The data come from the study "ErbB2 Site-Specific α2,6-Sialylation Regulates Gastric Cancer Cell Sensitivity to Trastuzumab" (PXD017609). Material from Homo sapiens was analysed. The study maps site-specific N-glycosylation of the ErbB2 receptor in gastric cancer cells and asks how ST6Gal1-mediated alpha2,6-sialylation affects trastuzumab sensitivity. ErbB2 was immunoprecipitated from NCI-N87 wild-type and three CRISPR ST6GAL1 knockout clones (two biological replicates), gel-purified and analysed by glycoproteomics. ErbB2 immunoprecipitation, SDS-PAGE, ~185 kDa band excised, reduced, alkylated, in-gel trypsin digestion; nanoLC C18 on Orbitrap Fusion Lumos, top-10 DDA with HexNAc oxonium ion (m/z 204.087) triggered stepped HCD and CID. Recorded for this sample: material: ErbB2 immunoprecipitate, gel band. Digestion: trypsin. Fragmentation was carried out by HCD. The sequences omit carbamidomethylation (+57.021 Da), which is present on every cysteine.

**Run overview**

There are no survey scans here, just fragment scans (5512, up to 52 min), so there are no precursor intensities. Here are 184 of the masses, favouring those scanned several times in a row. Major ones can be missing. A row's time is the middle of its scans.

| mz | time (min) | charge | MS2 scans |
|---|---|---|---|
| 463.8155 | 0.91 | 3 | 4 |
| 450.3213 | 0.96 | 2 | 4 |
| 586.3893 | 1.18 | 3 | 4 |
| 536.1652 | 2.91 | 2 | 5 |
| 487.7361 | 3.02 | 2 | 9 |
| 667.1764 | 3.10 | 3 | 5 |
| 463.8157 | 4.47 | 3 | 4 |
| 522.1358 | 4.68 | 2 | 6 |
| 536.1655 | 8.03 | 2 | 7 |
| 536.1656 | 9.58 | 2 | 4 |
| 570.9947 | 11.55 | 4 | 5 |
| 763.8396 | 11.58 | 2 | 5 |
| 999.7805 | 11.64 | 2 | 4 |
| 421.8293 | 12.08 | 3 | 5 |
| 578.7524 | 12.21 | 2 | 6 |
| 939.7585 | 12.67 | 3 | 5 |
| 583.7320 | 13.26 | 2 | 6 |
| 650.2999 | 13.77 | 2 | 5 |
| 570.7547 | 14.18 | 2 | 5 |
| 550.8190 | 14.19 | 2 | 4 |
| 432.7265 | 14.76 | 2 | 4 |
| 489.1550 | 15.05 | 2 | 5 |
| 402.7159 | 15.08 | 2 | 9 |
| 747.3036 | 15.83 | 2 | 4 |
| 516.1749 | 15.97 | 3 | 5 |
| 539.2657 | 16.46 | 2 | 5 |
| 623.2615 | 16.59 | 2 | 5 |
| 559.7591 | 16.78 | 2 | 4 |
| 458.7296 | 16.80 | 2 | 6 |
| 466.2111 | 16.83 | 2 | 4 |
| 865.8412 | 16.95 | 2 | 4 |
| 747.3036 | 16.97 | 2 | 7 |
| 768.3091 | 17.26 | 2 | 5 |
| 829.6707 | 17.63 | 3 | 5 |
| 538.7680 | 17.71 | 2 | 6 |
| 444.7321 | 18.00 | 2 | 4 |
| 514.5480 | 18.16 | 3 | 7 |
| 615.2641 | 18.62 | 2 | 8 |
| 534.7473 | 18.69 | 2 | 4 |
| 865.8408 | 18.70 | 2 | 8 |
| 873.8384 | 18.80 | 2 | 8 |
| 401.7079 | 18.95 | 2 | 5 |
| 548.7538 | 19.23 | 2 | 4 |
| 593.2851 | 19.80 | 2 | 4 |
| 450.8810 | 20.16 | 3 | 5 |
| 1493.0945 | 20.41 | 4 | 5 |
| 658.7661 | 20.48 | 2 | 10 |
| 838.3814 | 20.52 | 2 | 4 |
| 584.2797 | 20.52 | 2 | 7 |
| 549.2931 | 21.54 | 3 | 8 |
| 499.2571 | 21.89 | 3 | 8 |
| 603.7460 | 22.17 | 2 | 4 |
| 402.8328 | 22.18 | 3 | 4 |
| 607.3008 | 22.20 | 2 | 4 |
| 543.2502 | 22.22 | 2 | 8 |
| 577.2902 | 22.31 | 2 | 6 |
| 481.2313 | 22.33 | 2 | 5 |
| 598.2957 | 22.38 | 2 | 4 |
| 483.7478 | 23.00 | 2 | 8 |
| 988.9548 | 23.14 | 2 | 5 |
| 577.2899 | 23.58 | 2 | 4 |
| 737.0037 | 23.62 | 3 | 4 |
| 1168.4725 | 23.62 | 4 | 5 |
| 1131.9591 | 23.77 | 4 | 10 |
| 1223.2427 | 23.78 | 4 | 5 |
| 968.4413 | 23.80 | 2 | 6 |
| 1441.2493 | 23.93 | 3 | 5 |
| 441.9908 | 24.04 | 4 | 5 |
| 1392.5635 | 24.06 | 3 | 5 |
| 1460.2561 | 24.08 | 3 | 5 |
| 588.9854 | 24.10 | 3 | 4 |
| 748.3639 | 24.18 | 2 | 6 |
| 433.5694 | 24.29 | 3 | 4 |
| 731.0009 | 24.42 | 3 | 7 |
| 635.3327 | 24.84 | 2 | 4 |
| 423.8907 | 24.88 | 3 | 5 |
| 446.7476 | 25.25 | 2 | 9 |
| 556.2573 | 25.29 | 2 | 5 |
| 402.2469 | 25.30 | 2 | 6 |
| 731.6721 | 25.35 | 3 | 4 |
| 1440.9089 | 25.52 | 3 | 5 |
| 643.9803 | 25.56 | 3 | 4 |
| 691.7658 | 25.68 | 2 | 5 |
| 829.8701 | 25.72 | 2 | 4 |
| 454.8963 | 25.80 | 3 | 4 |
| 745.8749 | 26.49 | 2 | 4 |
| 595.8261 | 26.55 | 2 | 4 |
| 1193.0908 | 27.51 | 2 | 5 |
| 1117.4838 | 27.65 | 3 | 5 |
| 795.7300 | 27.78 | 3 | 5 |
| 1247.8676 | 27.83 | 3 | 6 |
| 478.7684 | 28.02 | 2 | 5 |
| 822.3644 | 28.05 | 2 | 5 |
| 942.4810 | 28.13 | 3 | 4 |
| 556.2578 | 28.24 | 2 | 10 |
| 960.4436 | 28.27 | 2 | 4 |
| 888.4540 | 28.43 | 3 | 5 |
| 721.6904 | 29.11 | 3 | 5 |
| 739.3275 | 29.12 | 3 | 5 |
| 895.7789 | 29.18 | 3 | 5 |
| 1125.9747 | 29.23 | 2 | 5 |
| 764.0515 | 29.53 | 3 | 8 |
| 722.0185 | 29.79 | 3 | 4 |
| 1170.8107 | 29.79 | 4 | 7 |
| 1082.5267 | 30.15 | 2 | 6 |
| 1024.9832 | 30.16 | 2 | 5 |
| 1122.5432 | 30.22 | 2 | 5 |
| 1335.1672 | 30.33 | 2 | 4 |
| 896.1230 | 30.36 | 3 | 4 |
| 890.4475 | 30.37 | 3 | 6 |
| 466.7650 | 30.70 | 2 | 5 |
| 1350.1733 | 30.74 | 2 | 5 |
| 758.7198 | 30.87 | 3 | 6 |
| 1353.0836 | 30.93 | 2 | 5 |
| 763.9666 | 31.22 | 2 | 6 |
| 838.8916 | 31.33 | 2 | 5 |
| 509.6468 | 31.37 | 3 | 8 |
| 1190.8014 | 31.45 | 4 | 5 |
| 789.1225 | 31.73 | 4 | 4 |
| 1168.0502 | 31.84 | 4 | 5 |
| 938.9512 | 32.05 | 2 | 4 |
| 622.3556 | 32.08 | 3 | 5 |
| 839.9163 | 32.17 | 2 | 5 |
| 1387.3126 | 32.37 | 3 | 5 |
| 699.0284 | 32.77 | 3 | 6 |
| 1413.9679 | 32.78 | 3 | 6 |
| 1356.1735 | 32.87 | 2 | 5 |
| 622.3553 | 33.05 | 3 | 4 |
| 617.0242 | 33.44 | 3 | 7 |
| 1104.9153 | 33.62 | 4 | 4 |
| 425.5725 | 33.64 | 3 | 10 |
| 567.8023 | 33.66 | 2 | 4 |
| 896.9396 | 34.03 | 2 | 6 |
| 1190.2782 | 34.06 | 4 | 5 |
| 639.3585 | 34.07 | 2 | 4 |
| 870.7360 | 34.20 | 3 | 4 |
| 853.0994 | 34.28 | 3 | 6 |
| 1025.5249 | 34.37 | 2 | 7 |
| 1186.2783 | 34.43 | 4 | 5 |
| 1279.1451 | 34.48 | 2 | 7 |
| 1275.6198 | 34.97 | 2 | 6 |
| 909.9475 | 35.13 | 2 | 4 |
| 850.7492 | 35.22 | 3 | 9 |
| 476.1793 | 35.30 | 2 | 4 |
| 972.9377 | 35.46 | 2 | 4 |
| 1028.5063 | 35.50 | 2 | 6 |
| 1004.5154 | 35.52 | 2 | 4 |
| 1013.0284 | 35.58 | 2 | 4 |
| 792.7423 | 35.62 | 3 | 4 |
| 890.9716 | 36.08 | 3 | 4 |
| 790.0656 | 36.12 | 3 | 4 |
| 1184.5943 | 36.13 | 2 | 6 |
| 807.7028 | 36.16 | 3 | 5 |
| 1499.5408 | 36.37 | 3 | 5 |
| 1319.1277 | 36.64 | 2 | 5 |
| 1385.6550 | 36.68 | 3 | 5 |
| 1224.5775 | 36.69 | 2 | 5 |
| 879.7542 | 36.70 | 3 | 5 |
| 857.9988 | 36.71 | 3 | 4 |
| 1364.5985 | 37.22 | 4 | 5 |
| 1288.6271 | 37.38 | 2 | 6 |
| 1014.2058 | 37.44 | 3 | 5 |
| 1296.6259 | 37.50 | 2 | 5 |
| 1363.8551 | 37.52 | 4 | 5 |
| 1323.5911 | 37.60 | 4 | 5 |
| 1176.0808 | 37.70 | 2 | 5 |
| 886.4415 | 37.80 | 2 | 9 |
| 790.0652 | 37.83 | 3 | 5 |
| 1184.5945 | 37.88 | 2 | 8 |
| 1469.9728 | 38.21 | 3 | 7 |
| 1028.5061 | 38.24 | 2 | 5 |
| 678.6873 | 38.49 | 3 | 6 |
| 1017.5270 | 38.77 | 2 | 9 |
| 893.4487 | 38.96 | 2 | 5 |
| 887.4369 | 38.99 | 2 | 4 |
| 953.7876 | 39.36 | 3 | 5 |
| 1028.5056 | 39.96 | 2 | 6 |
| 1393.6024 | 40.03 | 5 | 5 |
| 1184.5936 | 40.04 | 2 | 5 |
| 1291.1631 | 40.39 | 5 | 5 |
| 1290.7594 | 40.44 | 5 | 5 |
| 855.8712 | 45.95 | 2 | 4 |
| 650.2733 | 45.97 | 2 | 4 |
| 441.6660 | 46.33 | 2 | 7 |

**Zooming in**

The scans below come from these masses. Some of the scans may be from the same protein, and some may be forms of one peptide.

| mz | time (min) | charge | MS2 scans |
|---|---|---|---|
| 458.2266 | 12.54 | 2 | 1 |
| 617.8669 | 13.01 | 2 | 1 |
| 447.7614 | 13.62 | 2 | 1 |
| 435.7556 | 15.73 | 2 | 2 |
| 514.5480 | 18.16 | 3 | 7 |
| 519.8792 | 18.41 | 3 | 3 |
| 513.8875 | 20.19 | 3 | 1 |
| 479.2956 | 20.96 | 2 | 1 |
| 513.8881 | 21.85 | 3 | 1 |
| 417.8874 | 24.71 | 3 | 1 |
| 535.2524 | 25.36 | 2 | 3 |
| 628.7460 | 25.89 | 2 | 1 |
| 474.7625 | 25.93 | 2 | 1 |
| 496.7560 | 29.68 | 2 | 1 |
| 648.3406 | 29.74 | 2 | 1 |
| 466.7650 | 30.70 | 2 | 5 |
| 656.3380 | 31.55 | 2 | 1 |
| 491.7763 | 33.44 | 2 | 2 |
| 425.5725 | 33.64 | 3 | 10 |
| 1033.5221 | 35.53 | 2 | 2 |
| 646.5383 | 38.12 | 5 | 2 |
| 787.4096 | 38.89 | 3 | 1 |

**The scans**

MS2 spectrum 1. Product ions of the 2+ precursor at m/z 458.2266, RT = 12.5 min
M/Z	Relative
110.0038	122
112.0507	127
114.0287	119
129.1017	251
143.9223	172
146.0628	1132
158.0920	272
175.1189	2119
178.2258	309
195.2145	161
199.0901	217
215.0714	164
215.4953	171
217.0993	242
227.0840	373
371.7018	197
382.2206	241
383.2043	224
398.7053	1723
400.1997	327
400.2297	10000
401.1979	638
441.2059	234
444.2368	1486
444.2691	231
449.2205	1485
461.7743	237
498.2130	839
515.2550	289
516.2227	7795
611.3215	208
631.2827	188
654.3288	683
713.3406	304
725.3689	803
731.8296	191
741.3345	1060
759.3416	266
Suggested sequence: [+42.0106]-MARDPQR, 90%
From: Receptor tyrosine-protein kinase erbB-2 (ERBB2, P04626) (or a close relative)
Assigned peaks: y1 = 175.1189, y3 = 400.2297, y4 = 515.2550, y6++ = 371.7018, b3 = 401.1979, b4 = 516.2227, b6 = 741.3345, y1-NH3 = 158.0920, y3-H2O = 382.2206, y3-NH3 = 383.2043, y5-NH3 = 654.3288, y6-NH3 = 725.3689, b2-H2O = 227.0840, b4-H2O = 498.2130, a1 = 146.0628, a2 = 217.0993, a6 = 713.3406, p-H2O++ = 449.2205

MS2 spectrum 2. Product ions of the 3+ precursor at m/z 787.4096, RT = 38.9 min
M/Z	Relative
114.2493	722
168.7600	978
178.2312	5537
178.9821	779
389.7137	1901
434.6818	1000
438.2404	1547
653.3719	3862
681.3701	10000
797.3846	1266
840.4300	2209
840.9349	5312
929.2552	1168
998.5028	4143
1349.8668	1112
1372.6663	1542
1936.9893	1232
Suggested sequence: GERLPQPPICTIDVYMIMVK, 90%
From: Receptor tyrosine-protein kinase erbB-2 (ERBB2, P04626) (or a close relative)
Assigned peaks: y8 = 998.5028, y11 = 1372.6663, y14++ = 840.4300, b6 = 681.3701, b7++ = 389.7137, b8++ = 438.2404, a6 = 653.3719

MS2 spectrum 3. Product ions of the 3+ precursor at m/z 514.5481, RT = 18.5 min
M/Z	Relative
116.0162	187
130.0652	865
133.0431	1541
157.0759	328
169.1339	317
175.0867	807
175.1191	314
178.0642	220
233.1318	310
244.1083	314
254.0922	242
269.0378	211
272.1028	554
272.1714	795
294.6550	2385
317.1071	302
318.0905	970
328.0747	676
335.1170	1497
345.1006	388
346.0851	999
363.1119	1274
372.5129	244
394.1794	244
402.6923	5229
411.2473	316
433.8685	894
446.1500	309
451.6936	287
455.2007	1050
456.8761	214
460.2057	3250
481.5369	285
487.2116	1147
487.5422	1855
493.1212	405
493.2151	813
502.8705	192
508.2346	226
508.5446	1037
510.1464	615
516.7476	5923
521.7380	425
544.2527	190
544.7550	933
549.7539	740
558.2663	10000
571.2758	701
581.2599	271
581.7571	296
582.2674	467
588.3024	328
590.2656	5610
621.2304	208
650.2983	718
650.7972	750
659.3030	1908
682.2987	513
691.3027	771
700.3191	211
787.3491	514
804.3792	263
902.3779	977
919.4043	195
Suggested sequence: CW[+15.9949]M[+15.9949]IDSECRPR, 90%
From: Receptor tyrosine-protein kinase erbB-2 (ERBB2, P04626)
Assigned peaks: y1 = 175.1191, y2 = 272.1714, y4 = 588.3024, y4++ = 294.6550, y6 = 804.3792, y6++ = 402.6923, y7 = 919.4043, y7++ = 460.2057, y8++ = 516.7476, y9++ = 590.2656, y10++ = 691.3027, b2 = 363.1119, b3 = 510.1464, y3-NH3 = 411.2473, y4-NH3 = 571.2758, y5-NH3 = 700.3191, y6-NH3 = 787.3491, y6-NH3++ = 394.1794, y7-NH3 = 902.3779, y7-NH3++ = 451.6936, y8-NH3++ = 508.2346, y9-CH4SO++ = 558.2663, y9-H2O++ = 581.2599, y9-NH3++ = 581.7571, y10-CH4SO++ = 659.3030, y10-H2O++ = 682.2987, b2-H2O = 345.1006, b3-CH4SO = 446.1500, a1 = 133.0431, a2 = 335.1170, p-CH4SO+++ = 493.2151, p-H2O+++ = 508.5446

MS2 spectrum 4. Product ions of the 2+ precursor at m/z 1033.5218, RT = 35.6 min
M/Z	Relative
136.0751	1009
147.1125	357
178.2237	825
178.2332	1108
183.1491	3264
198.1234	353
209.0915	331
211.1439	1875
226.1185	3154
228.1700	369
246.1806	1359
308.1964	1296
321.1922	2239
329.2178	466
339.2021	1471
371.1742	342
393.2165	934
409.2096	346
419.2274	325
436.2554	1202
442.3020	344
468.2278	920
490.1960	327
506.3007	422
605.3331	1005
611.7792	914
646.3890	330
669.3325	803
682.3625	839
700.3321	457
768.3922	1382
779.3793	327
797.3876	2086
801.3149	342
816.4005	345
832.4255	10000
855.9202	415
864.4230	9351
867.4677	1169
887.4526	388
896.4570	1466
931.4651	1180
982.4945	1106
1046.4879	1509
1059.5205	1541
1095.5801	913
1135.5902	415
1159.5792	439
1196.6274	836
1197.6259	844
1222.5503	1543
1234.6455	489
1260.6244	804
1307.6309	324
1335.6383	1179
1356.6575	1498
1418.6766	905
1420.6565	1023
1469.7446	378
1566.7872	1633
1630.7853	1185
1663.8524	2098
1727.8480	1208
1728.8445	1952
Suggested sequence: LPQPPICTIDVYM[+31.9898]IM[+15.9949]VK, 90%
From: Receptor tyrosine-protein kinase erbB-2 (ERBB2, P04626) (or a close relative)
Assigned peaks: y1 = 147.1125, y2 = 246.1806, y3 = 393.2165, y4 = 506.3007, y5 = 669.3325, y7 = 931.4651, y8 = 1046.4879, y9 = 1159.5792, y10 = 1260.6244, y11 = 1420.6565, y13 = 1630.7853, y14 = 1727.8480, y14++ = 864.4230, b2 = 211.1439, b3 = 339.2021, b4 = 436.2554, b6 = 646.3890, b10 = 1135.5902, b11 = 1234.6455, y2-H2O = 228.1700, y3-CH4SO = 329.2178, y4-CH4SO = 442.3020, y5-CH4SO = 605.3331, y6-CH4SO = 768.3922, y7-CH4SO = 867.4677, y8-CH4SO = 982.4945, y9-CH4SO = 1095.5801, y10-CH4SO = 1196.6274, y11-CH4SO = 1356.6575, y12-CH4SO = 1469.7446, y13-CH4SO = 1566.7872, y14-CH4SO = 1663.8524, y14-CH4SO++ = 832.4255, y14-NH3++ = 855.9202, b3-H2O = 321.1922, b4-NH3 = 419.2274, a2 = 183.1491, internal-PQ-CO = 198.1234, internal-PQ = 226.1185, internal-PPI = 308.1964, internal-PIC = 371.1742, internal-PPIC = 468.2278, internal-CTID = 490.1960, internal-PPICTI = 682.3625, internal-PICTID = 700.3321, Y immonium = 136.0751, y10-CH4SO iso1 = 1197.6259, y14 iso1 = 1728.8445

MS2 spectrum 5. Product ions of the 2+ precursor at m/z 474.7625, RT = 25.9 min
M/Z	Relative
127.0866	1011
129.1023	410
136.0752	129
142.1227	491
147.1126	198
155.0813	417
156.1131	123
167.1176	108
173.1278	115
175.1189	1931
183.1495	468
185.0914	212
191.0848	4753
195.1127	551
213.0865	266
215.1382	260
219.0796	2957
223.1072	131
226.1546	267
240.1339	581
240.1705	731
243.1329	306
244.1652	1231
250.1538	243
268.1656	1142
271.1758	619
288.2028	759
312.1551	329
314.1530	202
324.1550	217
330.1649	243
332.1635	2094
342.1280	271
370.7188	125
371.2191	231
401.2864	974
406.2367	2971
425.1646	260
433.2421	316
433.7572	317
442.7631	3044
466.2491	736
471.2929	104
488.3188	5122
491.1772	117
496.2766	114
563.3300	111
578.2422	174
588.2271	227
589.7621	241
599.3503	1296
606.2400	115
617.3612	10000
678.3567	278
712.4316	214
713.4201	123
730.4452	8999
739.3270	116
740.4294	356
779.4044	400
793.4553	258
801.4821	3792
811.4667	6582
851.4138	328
Suggested sequence: M[+15.9949]ALESILR, 99%
From: Receptor tyrosine-protein kinase erbB-2 (ERBB2, P04626)
Assigned peaks: y1 = 175.1189, y2 = 288.2028, y3 = 401.2864, y4 = 488.3188, y5 = 617.3612, y6 = 730.4452, y7 = 801.4821, b2 = 219.0796, b3 = 332.1635, y2-NH3 = 271.1758, y4-NH3 = 471.2929, y5-H2O = 599.3503, y6-H2O = 712.4316, y6-NH3 = 713.4201, b2-CH4SO = 155.0813, b3-CH4SO = 268.1656, b3-H2O = 314.1530, a2 = 191.0848, p-CH4SO++ = 442.7631, p-NH3++ = 466.2491, internal-LE-CO = 215.1382, internal-LE = 243.1329, internal-LES-H2O = 312.1551, internal-LES = 330.1649

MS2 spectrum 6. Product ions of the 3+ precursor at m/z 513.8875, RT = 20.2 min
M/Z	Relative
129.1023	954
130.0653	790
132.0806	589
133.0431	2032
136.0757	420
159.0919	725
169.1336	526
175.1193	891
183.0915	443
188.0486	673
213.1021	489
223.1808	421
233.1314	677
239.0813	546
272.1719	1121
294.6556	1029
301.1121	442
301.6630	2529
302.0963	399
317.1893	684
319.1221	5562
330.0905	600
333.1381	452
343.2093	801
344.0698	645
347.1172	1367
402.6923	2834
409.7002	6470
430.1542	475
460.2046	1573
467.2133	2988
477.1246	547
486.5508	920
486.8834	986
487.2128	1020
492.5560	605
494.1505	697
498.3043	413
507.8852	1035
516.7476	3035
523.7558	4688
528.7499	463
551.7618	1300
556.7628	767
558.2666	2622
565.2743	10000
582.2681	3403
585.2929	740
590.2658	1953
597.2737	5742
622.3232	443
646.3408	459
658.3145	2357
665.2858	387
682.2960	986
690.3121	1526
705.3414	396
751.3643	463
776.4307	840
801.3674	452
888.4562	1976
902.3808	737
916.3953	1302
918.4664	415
Compared with scan 3, the neutral mass is about 1.98 Da lighter. Shared peaks include scan 3's y1 and y2. Moved by the same mass, divided by the ion's charge: scan 3's y10++ to 690.3121.
Suggested sequence: CWM[+15.9949]IDSECR[+14.0157]PR, 55%; CWM[+15.9949]IDSE[+14.0157]CRPR, 35%
From: Receptor tyrosine-protein kinase erbB-2 (ERBB2, P04626)
Assigned peaks, taking the likeliest candidate: y1 = 175.1193, y2 = 272.1719, y4++ = 301.6630, y6++ = 409.7002, y7++ = 467.2133, y8++ = 523.7558, y9++ = 597.2737, y10++ = 690.3121, b2 = 347.1172, b3 = 494.1505, y4-NH3 = 585.2929, y6-NH3 = 801.3674, y7-NH3 = 916.3953, y9-CH4SO++ = 565.2743, y10-CH4SO++ = 658.3145, b3-CH4SO = 430.1542, a1 = 133.0431, a2 = 319.1221, p-CH4SO+++ = 492.5560, p-H2O+++ = 507.8852, W immonium = 159.0919

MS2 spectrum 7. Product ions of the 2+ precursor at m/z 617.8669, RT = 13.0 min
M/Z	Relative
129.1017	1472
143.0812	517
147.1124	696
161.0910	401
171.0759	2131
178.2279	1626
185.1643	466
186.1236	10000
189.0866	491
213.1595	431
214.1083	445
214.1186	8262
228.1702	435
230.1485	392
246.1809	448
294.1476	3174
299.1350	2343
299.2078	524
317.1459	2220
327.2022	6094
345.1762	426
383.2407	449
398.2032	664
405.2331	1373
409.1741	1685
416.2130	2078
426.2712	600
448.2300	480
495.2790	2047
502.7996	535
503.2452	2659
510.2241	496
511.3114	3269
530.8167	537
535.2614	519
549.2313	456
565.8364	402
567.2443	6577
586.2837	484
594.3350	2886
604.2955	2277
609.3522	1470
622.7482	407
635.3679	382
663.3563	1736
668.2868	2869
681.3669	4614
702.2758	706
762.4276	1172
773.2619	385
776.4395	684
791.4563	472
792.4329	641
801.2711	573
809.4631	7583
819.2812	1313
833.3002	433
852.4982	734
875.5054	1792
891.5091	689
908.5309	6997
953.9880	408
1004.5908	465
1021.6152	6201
Suggested sequence: NVLVKSPNHVK, 99%
From: Receptor tyrosine-protein kinase erbB-2 (ERBB2, P04626) (or a close relative)
Assigned peaks: y1 = 147.1124, y2 = 246.1809, y3 = 383.2407, y5 = 594.3350, y6 = 681.3669, y7 = 809.4631, y7++ = 405.2331, y8 = 908.5309, y9 = 1021.6152, y9++ = 511.3114, b2 = 214.1186, b3 = 327.2022, b4 = 426.2712, b8 = 852.4982, b9++ = 495.2790, y1-H2O = 129.1017, y2-H2O = 228.1702, y6-H2O = 663.3563, y7-H2O = 791.4563, y7-NH3 = 792.4329, y8-NH3 = 891.5091, y9-NH3 = 1004.5908, y9-NH3++ = 502.7996, a2 = 186.1236, a3 = 299.2078, p-NH3++ = 609.3522, internal-VL-CO = 185.1643, internal-VL = 213.1595, internal-SPN = 299.1350, internal-PNHV = 448.2300

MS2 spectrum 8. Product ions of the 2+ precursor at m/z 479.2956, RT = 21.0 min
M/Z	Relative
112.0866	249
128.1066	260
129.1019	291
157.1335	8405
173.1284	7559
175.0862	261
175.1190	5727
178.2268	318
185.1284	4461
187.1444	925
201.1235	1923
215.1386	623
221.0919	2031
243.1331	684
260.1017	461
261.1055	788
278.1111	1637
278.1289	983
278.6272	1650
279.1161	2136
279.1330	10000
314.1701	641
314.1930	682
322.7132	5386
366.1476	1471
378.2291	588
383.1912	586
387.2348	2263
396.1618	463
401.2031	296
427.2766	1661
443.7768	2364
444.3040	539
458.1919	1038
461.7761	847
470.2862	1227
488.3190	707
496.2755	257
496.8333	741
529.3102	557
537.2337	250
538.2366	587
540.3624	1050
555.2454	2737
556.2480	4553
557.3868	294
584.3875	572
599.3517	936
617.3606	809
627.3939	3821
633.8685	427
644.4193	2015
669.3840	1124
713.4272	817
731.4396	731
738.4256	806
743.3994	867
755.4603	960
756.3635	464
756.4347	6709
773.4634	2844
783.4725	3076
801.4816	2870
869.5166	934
Suggested sequence: ALESILRR, 99%
From: Receptor tyrosine-protein kinase erbB-2 (ERBB2, P04626)
Assigned peaks: y1 = 175.1190, y3 = 444.3040, y4 = 557.3868, y5 = 644.4193, y5++ = 322.7132, y6 = 773.4634, y6++ = 387.2348, y7++ = 443.7768, b2 = 185.1284, b3 = 314.1701, b4 = 401.2031, b7 = 783.4725, y2-NH3 = 314.1930, y3-NH3 = 427.2766, y4-NH3 = 540.3624, y5-NH3 = 627.3939, y6-NH3 = 756.4347, y6-H2O++ = 378.2291, y7-NH3 = 869.5166, b4-H2O = 383.1912, b5-H2O = 496.2755, a2 = 157.1335, p-H2O++ = 470.2862, internal-SI-CO = 173.1284, internal-SI = 201.1235, internal-LE-CO = 215.1386, internal-LE = 243.1331, R-NH3 immonium = 112.0866

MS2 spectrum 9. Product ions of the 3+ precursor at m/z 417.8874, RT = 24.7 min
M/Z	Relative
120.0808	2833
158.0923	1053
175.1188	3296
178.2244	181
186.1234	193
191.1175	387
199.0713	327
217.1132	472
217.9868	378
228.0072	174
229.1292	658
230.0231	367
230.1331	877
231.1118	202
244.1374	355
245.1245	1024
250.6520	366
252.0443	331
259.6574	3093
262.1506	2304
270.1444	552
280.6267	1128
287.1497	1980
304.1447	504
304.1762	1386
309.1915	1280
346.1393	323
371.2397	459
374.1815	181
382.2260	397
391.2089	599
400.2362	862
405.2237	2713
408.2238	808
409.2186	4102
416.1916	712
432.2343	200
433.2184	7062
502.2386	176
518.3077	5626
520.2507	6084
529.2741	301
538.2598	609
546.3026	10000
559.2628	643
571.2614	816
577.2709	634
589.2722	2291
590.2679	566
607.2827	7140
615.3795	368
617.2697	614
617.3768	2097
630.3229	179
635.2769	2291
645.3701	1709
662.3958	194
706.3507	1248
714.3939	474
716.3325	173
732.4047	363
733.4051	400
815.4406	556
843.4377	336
Suggested sequence: FRELVSE[-18.0106]FSR, 80%; FRELVS[-18.0106]EFSR, 10%
From: Receptor tyrosine-protein kinase erbB-2 (ERBB2, P04626)
Assigned peaks, taking the likeliest candidate: y1 = 175.1188, y2 = 262.1506, y3 = 409.2186, y4 = 520.2507, y5 = 607.2827, y5++ = 304.1447, y6 = 706.3507, b2 = 304.1762, b3 = 433.2184, b3++ = 217.1132, b4 = 546.3026, b5 = 645.3701, b6 = 732.4047, b7 = 843.4377, y1-NH3 = 158.0923, y2-H2O = 244.1374, y2-NH3 = 245.1245, y3-H2O = 391.2089, y4-H2O = 502.2386, y5-H2O = 589.2722, b2-NH3 = 287.1497, b3-NH3 = 416.1916, b4-NH3 = 529.2741, b6-H2O = 714.3939, a3 = 405.2237, a4 = 518.3077, a5 = 617.3768, a7 = 815.4406, internal-SE[-18.0106] = 199.0713, internal-SE[-18.0106]F = 346.1393, F immonium = 120.0808

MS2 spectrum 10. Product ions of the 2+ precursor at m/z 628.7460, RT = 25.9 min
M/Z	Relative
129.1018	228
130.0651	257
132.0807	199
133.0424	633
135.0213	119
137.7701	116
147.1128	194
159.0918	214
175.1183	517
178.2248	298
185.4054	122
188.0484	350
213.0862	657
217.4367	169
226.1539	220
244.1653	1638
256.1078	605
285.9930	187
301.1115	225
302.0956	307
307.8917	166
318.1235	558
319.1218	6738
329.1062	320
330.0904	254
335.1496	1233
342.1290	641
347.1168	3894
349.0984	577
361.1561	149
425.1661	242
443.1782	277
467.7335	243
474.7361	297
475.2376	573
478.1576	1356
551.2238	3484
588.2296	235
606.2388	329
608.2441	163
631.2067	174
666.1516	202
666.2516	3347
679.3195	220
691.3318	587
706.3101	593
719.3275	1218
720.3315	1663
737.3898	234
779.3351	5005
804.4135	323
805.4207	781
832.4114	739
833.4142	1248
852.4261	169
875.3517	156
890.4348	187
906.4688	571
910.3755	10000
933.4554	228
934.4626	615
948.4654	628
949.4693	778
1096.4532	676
Suggested sequence: CWMIDSECR, 99%
From: Receptor tyrosine-protein kinase erbB-2 (ERBB2, P04626)
Assigned peaks: y1 = 175.1183, y2 = 335.1496, y4 = 551.2238, y5 = 666.2516, y6 = 779.3351, y7 = 910.3755, y8 = 1096.4532, b2 = 347.1168, b3 = 478.1576, y2-NH3 = 318.1235, b2-H2O = 329.1062, a1 = 133.0424, a2 = 319.1218, W immonium = 159.0918

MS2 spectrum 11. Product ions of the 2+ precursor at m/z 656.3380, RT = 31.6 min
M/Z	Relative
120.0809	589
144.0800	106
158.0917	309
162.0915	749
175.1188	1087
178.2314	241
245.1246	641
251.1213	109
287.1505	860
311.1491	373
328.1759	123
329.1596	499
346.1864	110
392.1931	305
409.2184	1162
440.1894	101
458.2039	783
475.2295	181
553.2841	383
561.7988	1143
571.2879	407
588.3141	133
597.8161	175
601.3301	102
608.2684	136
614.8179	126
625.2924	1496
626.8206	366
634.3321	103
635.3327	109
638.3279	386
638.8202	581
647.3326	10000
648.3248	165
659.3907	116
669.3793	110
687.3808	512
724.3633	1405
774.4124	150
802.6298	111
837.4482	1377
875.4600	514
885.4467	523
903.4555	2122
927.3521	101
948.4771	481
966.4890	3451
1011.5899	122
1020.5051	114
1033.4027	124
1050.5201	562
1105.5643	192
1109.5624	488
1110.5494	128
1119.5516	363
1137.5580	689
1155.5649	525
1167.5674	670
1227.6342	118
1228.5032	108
Suggested sequence: [+42.0106]-FRELVSEFSR, 90%
From: Receptor tyrosine-protein kinase erbB-2 (ERBB2, P04626)
Assigned peaks: y1 = 175.1188, y3 = 409.2184, y5 = 625.2924, y6 = 724.3633, y7 = 837.4482, y8 = 966.4890, y9++ = 561.7988, b2 = 346.1864, b3 = 475.2295, b4 = 588.3141, b5 = 687.3808, b6 = 774.4124, b7 = 903.4555, b8 = 1050.5201, b9 = 1137.5580, y1-NH3 = 158.0917, y2-NH3 = 245.1246, y3-NH3 = 392.1931, y5-NH3 = 608.2684, y8-H2O = 948.4771, y9-NH3 = 1105.5643, y9-NH3++ = 553.2841, b2-H2O = 328.1759, b2-NH3 = 329.1596, b3-NH3 = 458.2039, b4-NH3 = 571.2879, b7-H2O = 885.4467, b9-H2O = 1119.5516, a1 = 162.0915, a5 = 659.3907, a7 = 875.4600, a9 = 1109.5624, p-H2O++ = 647.3326, F immonium = 120.0809

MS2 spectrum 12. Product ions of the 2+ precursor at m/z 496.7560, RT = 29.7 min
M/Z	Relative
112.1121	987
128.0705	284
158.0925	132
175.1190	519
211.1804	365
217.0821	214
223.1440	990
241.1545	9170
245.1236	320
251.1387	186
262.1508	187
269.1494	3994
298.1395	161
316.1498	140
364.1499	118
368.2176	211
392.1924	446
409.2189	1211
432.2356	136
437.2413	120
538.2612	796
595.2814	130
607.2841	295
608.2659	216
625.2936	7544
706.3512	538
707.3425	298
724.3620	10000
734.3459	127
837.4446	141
Against scan 11, this peptide measures about 319.16 Da lighter. The peaks in common include that scan's y1, y3, y5, y6 and y7. Shifted by that mass: scan 11's b4 to 269.1494 (b2 here), b5 to 368.2176 (b3 here).
Suggested sequence: [+26.0157]-ELVSEFSR, 90%
From: Receptor tyrosine-protein kinase erbB-2 (ERBB2, P04626)
Assigned peaks: y1 = 175.1190, y2 = 262.1508, y3 = 409.2189, y4 = 538.2612, y5 = 625.2936, y6 = 724.3620, y7 = 837.4446, b2 = 269.1494, b3 = 368.2176, y1-NH3 = 158.0925, y2-NH3 = 245.1236, y3-NH3 = 392.1924, y5-H2O = 607.2841, y5-NH3 = 608.2659, y6-H2O = 706.3512, b2-H2O = 251.1387, b4-H2O = 437.2413, a1 = 128.0705, a2 = 241.1545, internal-SE = 217.0821, internal-VSE-H2O = 298.1395, internal-VSE = 316.1498, internal-SEF = 364.1499

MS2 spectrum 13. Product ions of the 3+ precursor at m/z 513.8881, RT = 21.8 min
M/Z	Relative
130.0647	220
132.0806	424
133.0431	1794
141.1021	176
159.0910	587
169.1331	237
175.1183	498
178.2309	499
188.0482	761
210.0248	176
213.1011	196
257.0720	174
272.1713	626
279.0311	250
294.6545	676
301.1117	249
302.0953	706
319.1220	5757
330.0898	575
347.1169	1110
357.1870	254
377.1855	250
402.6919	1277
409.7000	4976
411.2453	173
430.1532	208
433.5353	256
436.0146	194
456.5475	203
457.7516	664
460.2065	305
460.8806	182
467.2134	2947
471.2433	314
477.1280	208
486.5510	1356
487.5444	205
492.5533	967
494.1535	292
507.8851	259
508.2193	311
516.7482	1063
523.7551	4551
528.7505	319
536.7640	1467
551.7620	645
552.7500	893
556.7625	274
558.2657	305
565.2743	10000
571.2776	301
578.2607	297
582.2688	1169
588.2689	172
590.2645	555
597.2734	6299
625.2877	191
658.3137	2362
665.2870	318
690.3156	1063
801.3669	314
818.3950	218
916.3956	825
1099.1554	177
Relative to scan 3, the neutral mass is about 1.98 Da lighter. Shared peaks include that scan's y1, y2 and y4++. Moved by the same mass, divided by the ion's charge: that scan's y10++ to 690.3156.
Suggested sequence: CWM[+15.9949]IDSE[+14.0157]CRPR, 90%
From: Receptor tyrosine-protein kinase erbB-2 (ERBB2, P04626)
Assigned peaks: y1 = 175.1183, y2 = 272.1713, y4++ = 294.6545, y6 = 818.3950, y6++ = 409.7000, y7++ = 467.2134, y8++ = 523.7551, y9++ = 597.2734, y10++ = 690.3156, b2 = 347.1169, b3 = 494.1535, y3-NH3 = 411.2453, y4-NH3 = 571.2776, y6-NH3 = 801.3669, y7-NH3 = 916.3956, y9-CH4SO++ = 565.2743, y9-H2O++ = 588.2689, y10-CH4SO++ = 658.3137, b3-CH4SO = 430.1532, a1 = 133.0431, a2 = 319.1220, p-CH4SO+++ = 492.5533, p-H2O+++ = 507.8851, W immonium = 159.0910, p-H2O+++ iso1 = 508.2193

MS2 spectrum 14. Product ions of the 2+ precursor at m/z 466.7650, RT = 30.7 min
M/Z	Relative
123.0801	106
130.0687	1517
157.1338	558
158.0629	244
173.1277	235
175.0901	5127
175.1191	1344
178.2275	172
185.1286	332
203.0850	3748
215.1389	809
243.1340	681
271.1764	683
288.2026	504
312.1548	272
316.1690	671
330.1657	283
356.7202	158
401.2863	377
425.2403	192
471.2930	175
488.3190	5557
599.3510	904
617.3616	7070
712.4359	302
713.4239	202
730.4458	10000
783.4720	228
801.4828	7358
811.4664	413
Relative to scan 5, the neutral mass is about 16.00 Da lighter. The peaks in common include that scan's y1, y2, y3, y4, y5, y6 and y7. Shifted by that mass: that scan's b2 to 203.0850, b3 to 316.1690.
Suggested sequence: MALESILR, 99%
From: Receptor tyrosine-protein kinase erbB-2 (ERBB2, P04626)
Assigned peaks: y1 = 175.1191, y2 = 288.2026, y3 = 401.2863, y4 = 488.3190, y5 = 617.3616, y6 = 730.4458, y7 = 801.4828, b2 = 203.0850, b3 = 316.1690, y2-NH3 = 271.1764, y4-NH3 = 471.2930, y5-H2O = 599.3510, y6-H2O = 712.4359, y6-NH3 = 713.4239, y6-H2O++ = 356.7202, y7-H2O = 783.4720, a2 = 175.0901, internal-AL-CO = 157.1338, internal-AL = 185.1286, internal-LE-CO = 215.1389, internal-LE = 243.1340, internal-LES-H2O = 312.1548, internal-LES = 330.1657

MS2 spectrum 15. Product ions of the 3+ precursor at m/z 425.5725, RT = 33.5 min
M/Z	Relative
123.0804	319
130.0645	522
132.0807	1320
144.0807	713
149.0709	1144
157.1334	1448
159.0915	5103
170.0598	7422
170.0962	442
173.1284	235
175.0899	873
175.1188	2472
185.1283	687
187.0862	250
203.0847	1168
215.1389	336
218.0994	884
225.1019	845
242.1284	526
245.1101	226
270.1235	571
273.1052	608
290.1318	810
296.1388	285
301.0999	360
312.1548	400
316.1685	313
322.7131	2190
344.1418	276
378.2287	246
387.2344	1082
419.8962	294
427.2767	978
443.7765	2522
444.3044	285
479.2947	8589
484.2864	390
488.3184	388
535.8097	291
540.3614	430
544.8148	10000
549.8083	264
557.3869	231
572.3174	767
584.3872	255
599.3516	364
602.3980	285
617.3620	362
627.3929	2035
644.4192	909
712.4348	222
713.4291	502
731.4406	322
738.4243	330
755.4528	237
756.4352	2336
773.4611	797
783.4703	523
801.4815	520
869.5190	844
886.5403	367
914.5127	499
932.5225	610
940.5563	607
Relative to scan 8, the neutral mass is about 317.12 Da heavier. Recurring here: scan 8's y1, y3, y4, y5, y5++, y6, y6++ and y7++.
Suggested sequence: WMALESILRR, 99%
From: Receptor tyrosine-protein kinase erbB-2 (ERBB2, P04626)
Assigned peaks: y1 = 175.1188, y3 = 444.3044, y4 = 557.3869, y5 = 644.4192, y5++ = 322.7131, y6 = 773.4611, y6++ = 387.2344, y7 = 886.5403, y7++ = 443.7765, y8++ = 479.2947, y9++ = 544.8148, y3-NH3 = 427.2767, y4-NH3 = 540.3614, y5-NH3 = 627.3929, y6-H2O = 755.4528, y6-NH3 = 756.4352, y6-H2O++ = 378.2287, y7-NH3 = 869.5190, y8-NH3 = 940.5563, y9-H2O++ = 535.8097, a2 = 290.1318, p-NH3+++ = 419.8962, internal-AL-CO = 157.1334, internal-MA-CO = 175.0899, internal-AL = 185.1283, internal-MA = 203.0847, internal-MAL = 316.1685, W immonium = 159.0915

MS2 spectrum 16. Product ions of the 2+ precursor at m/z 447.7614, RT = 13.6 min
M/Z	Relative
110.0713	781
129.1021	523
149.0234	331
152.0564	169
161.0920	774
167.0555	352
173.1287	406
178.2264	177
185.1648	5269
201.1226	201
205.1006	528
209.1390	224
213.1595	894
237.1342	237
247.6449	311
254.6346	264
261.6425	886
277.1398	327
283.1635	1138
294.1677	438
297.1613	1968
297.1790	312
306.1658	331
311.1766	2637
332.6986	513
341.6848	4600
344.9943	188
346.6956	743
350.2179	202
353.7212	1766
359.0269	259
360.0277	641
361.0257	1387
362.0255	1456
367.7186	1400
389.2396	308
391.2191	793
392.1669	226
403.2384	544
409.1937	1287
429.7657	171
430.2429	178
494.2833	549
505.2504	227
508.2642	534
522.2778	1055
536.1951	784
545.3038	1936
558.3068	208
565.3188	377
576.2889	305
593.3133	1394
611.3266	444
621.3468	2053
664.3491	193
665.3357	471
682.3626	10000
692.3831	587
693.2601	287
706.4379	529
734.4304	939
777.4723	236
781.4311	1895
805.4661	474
Suggested sequence: LVHRDLAA, 99%
From: Receptor tyrosine-protein kinase erbB-2 (ERBB2, P04626) (or a close relative)
Assigned peaks: y2 = 161.0920, y5 = 545.3038, y6 = 682.3626, y6++ = 341.6848, y7 = 781.4311, y7++ = 391.2191, b2 = 213.1595, b3 = 350.2179, b5 = 621.3468, b5++ = 311.1766, b6 = 734.4304, b6++ = 367.7186, b7 = 805.4661, b7++ = 403.2384, y6-H2O = 664.3491, y6-NH3 = 665.3357, a2 = 185.1648, a6 = 706.4379, a7 = 777.4723, internal-VH-CO = 209.1390, internal-VH = 237.1342, internal-HR = 294.1677, internal-HRD = 409.1937, internal-VHRD = 508.2642, internal-HRDL = 522.2778, H immonium = 110.0713

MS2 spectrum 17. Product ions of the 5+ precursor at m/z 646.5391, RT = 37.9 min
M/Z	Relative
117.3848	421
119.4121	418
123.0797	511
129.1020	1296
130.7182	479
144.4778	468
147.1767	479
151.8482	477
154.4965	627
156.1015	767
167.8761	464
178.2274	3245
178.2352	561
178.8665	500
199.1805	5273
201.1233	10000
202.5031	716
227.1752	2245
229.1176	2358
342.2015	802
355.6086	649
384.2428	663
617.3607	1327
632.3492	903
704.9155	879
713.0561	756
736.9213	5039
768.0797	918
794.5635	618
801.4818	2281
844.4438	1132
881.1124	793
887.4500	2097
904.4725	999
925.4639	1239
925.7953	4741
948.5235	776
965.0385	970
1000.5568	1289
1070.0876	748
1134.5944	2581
Suggested sequence: LLDIDETEYHADGGKVPIKWM[+15.9949]ALESILR, 40%; other, 60%
From: Receptor tyrosine-protein kinase erbB-2 (ERBB2, P04626), if the peptide is right
Assigned peaks: y5 = 617.3607, y7 = 801.4818, y8 = 948.5235, y9 = 1134.5944, y12++ = 736.9213, y17++ = 965.0385, y18++ = 1000.5568, y19+++ = 713.0561, y24+++ = 925.4639, b2 = 227.1752, b3 = 342.2015, y12-CH4SO++ = 704.9155, a2 = 199.1805

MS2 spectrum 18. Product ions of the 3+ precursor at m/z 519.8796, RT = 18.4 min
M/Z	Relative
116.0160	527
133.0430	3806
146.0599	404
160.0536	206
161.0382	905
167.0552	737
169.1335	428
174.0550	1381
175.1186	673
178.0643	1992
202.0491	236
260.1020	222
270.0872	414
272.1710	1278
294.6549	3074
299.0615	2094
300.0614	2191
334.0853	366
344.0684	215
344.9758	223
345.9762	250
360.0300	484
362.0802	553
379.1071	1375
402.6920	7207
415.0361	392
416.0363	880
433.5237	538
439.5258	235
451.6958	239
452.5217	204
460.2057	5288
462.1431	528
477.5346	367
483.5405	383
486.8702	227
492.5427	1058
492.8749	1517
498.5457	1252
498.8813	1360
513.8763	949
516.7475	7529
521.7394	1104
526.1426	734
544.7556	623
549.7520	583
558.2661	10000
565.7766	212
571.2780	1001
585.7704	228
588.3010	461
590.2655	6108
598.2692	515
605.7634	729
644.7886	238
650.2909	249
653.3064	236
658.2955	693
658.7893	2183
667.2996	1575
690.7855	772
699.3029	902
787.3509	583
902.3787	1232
Against scan 3, the neutral mass is about 15.99 Da heavier. The peaks in common include scan 3's y1, y2, y4, y4++, y6++, y7++, y8++ and y9++. Moved by the same mass, divided by the ion's charge: that scan's b2 to 379.1071, b3 to 526.1426, y10++ to 699.3029.
Suggested sequence: CW[+31.9898]M[+15.9949]IDSECRPR, 90%
From: Receptor tyrosine-protein kinase erbB-2 (ERBB2, P04626)
Assigned peaks: y1 = 175.1186, y2 = 272.1710, y4 = 588.3010, y4++ = 294.6549, y6++ = 402.6920, y7++ = 460.2057, y8++ = 516.7475, y9++ = 590.2655, y10++ = 699.3029, b2 = 379.1071, b3 = 526.1426, y4-NH3 = 571.2780, y6-NH3 = 787.3509, y7-NH3 = 902.3787, y7-NH3++ = 451.6958, y9-CH4SO++ = 558.2661, y10-CH4SO++ = 667.2996, y10-NH3++ = 690.7855, b3-CH4SO = 462.1431, a1 = 133.0430, p-CH4SO+++ = 498.5457, p-H2O+++ = 513.8763, p-CH4SO+++ iso1 = 498.8813

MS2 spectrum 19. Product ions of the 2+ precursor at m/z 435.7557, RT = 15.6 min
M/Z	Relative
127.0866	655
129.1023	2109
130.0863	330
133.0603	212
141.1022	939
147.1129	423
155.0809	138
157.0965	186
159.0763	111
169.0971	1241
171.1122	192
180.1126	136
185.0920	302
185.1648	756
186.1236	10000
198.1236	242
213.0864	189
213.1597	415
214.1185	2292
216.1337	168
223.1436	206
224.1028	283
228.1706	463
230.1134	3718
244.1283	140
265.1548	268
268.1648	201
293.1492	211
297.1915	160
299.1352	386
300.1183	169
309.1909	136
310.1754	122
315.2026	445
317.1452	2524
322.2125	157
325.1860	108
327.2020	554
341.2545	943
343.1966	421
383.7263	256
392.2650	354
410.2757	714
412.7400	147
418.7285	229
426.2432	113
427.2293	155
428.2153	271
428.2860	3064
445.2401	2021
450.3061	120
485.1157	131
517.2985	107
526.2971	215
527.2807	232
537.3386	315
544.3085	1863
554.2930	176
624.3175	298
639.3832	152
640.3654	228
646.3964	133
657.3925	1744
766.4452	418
Compared with scan 7, the neutral mass is about 364.22 Da lighter. The peaks in common include scan 7's b2 and b3. Shifted by that mass: scan 7's y5 to 230.1134 (y2 here), y6 to 317.1452 (y3 here), y7 to 445.2401 (y4 here), y8 to 544.3085 (y5 here), y9 to 657.3925 (y6 here).
Suggested sequence: NVLVKSPN, 99%
From: Receptor tyrosine-protein kinase erbB-2 (ERBB2, P04626) (or a close relative)
Assigned peaks: y1 = 133.0603, y2 = 230.1134, y3 = 317.1452, y4 = 445.2401, y5 = 544.3085, y6 = 657.3925, b2 = 214.1185, b3 = 327.2020, y2-NH3 = 213.0864, y3-H2O = 299.1352, y3-NH3 = 300.1183, y4-H2O = 427.2293, y4-NH3 = 428.2153, y5-H2O = 526.2971, y5-NH3 = 527.2807, y6-H2O = 639.3832, y6-NH3 = 640.3654, b3-H2O = 309.1909, b3-NH3 = 310.1754, b5-NH3 = 537.3386, a2 = 186.1236, internal-SP-CO = 157.0965, internal-SP = 185.0920, internal-VL-CO = 185.1648, internal-KS-H2O = 198.1236, internal-VL = 213.1597, internal-KS = 216.1337, internal-VK = 228.1706, internal-VKS-H2O = 297.1915, internal-VKS = 315.2026, internal-LVK = 341.2545, internal-LVKS = 428.2860

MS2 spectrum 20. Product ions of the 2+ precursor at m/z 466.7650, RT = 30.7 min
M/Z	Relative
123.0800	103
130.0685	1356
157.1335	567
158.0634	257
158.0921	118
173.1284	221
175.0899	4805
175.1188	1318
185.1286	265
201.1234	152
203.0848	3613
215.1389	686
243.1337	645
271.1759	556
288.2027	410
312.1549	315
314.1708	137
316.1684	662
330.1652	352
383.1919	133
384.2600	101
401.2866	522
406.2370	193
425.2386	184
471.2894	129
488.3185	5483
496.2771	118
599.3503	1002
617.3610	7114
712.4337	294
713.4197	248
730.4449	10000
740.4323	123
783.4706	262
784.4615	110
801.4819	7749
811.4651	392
Same precursor as scan 14 and at about the same time. The peaks in common include that scan's b3, y1, y2, y3, y4, y5, y6 and y7.
Suggested sequence: MALESILR, 99%
From: Receptor tyrosine-protein kinase erbB-2 (ERBB2, P04626)
Assigned peaks: y1 = 175.1188, y2 = 288.2027, y3 = 401.2866, y4 = 488.3185, y5 = 617.3610, y6 = 730.4449, y7 = 801.4819, b2 = 203.0848, b3 = 316.1684, y1-NH3 = 158.0921, y2-NH3 = 271.1759, y3-NH3 = 384.2600, y4-NH3 = 471.2894, y5-H2O = 599.3503, y6-H2O = 712.4337, y6-NH3 = 713.4197, y7-H2O = 783.4706, y7-NH3 = 784.4615, a2 = 175.0899, internal-AL-CO = 157.1335, internal-SI-CO = 173.1284, internal-AL = 185.1286, internal-SI = 201.1234, internal-LE-CO = 215.1389, internal-LE = 243.1337, internal-LES-H2O = 312.1549, internal-ALE = 314.1708, internal-LES = 330.1652

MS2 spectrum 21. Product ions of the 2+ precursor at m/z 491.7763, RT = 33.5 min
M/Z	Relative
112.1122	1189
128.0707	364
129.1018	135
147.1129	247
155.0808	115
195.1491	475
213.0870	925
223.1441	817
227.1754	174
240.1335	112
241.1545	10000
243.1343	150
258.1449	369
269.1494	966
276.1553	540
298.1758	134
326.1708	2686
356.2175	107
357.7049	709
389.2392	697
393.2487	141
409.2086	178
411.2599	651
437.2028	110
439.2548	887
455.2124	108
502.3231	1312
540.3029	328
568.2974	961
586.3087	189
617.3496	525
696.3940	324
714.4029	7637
Suggested sequence: [+26.0157]-EIPDLLEK, 85%; other, 15%
From: Receptor tyrosine-protein kinase erbB-2 (ERBB2, P04626) (or a close relative)
Assigned peaks: y1 = 147.1129, y2 = 276.1553, y3 = 389.2392, y4 = 502.3231, y5 = 617.3496, y6 = 714.4029, y6++ = 357.7049, b2 = 269.1494, y1-H2O = 129.1018, y2-H2O = 258.1449, y6-H2O = 696.3940, a1 = 128.0707, a2 = 241.1545, internal-PD = 213.0870, internal-LL = 227.1754, internal-LE = 243.1343, internal-IPD = 326.1708, internal-LLE = 356.2175, internal-IPDL = 439.2548, internal-PDLLE = 568.2974

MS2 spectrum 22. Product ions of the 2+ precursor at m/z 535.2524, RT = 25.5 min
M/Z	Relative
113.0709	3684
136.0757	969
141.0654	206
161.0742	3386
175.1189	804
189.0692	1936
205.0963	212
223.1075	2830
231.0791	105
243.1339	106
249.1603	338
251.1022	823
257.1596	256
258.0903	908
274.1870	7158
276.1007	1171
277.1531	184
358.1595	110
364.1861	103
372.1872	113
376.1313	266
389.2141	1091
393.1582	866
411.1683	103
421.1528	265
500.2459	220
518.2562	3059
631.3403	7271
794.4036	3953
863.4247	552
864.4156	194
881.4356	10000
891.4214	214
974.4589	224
Suggested sequence: GMSYLEDVR, 99%
From: Receptor tyrosine-protein kinase erbB-2 (ERBB2, P04626)
Assigned peaks: y1 = 175.1189, y2 = 274.1870, y3 = 389.2141, y4 = 518.2562, y5 = 631.3403, y6 = 794.4036, y7 = 881.4356, b2 = 189.0692, b3 = 276.1007, y2-NH3 = 257.1596, y3-NH3 = 372.1872, y4-H2O = 500.2459, y7-H2O = 863.4247, y7-NH3 = 864.4156, b3-H2O = 258.0903, b4-H2O = 421.1528, a2 = 161.0742, internal-SY-CO = 223.1075, internal-LE = 243.1339, internal-YL-CO = 249.1603, internal-SY = 251.1022, internal-YL = 277.1531, internal-LED = 358.1595, internal-SYL = 364.1861, Y immonium = 136.0757

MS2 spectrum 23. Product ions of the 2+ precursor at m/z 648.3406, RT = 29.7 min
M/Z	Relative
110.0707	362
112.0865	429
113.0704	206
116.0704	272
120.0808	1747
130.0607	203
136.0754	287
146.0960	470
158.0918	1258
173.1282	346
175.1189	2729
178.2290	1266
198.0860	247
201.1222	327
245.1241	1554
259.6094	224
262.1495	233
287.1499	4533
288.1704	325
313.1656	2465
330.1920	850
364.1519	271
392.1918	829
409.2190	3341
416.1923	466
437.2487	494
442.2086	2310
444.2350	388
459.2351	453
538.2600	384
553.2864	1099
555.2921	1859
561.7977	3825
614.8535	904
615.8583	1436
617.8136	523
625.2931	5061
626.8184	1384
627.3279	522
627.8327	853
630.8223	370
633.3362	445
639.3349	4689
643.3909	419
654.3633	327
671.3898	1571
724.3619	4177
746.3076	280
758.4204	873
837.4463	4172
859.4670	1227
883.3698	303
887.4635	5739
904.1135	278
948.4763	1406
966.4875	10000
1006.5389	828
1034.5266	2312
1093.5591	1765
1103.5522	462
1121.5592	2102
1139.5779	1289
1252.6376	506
Relative to scan 12, this peptide measures about 303.17 Da heavier. The peaks in common include that scan's y1, y2, y3, y4, y5, y6 and y7. Moved by the same mass: that scan's b3 to 671.3898 (b5 here).
Suggested sequence: [+26.0157]-FRELVSEFSR, 90%
From: Receptor tyrosine-protein kinase erbB-2 (ERBB2, P04626)
Assigned peaks: y1 = 175.1189, y2 = 262.1495, y3 = 409.2190, y4 = 538.2600, y5 = 625.2931, y6 = 724.3619, y7 = 837.4463, y8 = 966.4875, y9++ = 561.7977, b2 = 330.1920, b3 = 459.2351, b5 = 671.3898, b6 = 758.4204, b7 = 887.4635, b7++ = 444.2350, b8 = 1034.5266, b9 = 1121.5592, y1-NH3 = 158.0918, y2-NH3 = 245.1241, y3-NH3 = 392.1918, y8-H2O = 948.4763, y9-NH3++ = 553.2864, b2-NH3 = 313.1656, b3-NH3 = 442.2086, b4-NH3 = 555.2921, b5-NH3 = 654.3633, b9-H2O = 1103.5522, a1 = 146.0960, a5 = 643.3909, a7 = 859.4670, a8 = 1006.5389, a9 = 1093.5591, p-H2O++ = 639.3349, internal-SEF = 364.1519, R-NH3 immonium = 112.0865, F immonium = 120.0808

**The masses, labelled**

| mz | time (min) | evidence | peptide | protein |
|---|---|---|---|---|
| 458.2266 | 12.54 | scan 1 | [+42.0106]-MARDPQR | ERBB2 (or a close relative) |
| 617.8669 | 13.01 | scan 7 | NVLVKSPNHVK | ERBB2 (or a close relative) |
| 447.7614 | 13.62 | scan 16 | LVHRDLAA | ERBB2 (or a close relative) |
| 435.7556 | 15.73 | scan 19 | NVLVKSPN | ERBB2 (or a close relative) |
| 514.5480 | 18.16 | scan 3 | CW[+15.9949]M[+15.9949]IDSECRPR | ERBB2 |
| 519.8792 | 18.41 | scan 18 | CW[+31.9898]M[+15.9949]IDSECRPR | ERBB2 |
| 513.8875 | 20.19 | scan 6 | CWM[+15.9949]IDSECR[+14.0157]PR (site uncertain) | ERBB2 |
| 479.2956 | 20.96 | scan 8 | ALESILRR | ERBB2 |
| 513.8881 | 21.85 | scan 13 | CWM[+15.9949]IDSE[+14.0157]CRPR | ERBB2 |
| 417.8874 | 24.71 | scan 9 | FRELVSE[-18.0106]FSR (site uncertain) | ERBB2 |
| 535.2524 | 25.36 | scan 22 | GMSYLEDVR | ERBB2 |
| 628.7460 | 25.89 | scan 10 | CWMIDSECR | ERBB2 |
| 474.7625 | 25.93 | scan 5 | M[+15.9949]ALESILR | ERBB2 |
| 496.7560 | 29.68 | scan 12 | [+26.0157]-ELVSEFSR | ERBB2 |
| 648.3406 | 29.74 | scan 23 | [+26.0157]-FRELVSEFSR | ERBB2 |
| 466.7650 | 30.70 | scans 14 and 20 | MALESILR | ERBB2 |
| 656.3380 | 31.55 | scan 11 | [+42.0106]-FRELVSEFSR | ERBB2 |
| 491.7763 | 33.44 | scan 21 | [+26.0157]-EIPDLLEK | ERBB2 (or a close relative) |
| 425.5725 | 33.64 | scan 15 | WMALESILRR | ERBB2 |
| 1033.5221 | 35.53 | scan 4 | LPQPPICTIDVYM[+31.9898]IM[+15.9949]VK | ERBB2 (or a close relative) |
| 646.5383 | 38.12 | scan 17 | LLDIDETEYHADGGKVPIKWM[+15.9949]ALESILR (only a guess) | ERBB2, if the peptide is right |
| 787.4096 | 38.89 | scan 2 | GERLPQPPICTIDVYMIMVK | ERBB2 (or a close relative) |

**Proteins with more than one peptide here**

- Scans 1, 2, 3, 4, 5, 6, 7, 8, 9, 10, 11, 12, 13, 14, 15, 16, 18, 19, 20, 21, 22 and 23: 15 peptides of Receptor tyrosine-protein kinase erbB-2 (ERBB2, P04626). These scans cover residues 832-848, 850-860, 888-897 and 930-985 of its 1255 residues. 7 of the peptides could also come from a close relative. Scan 17 may belong here too.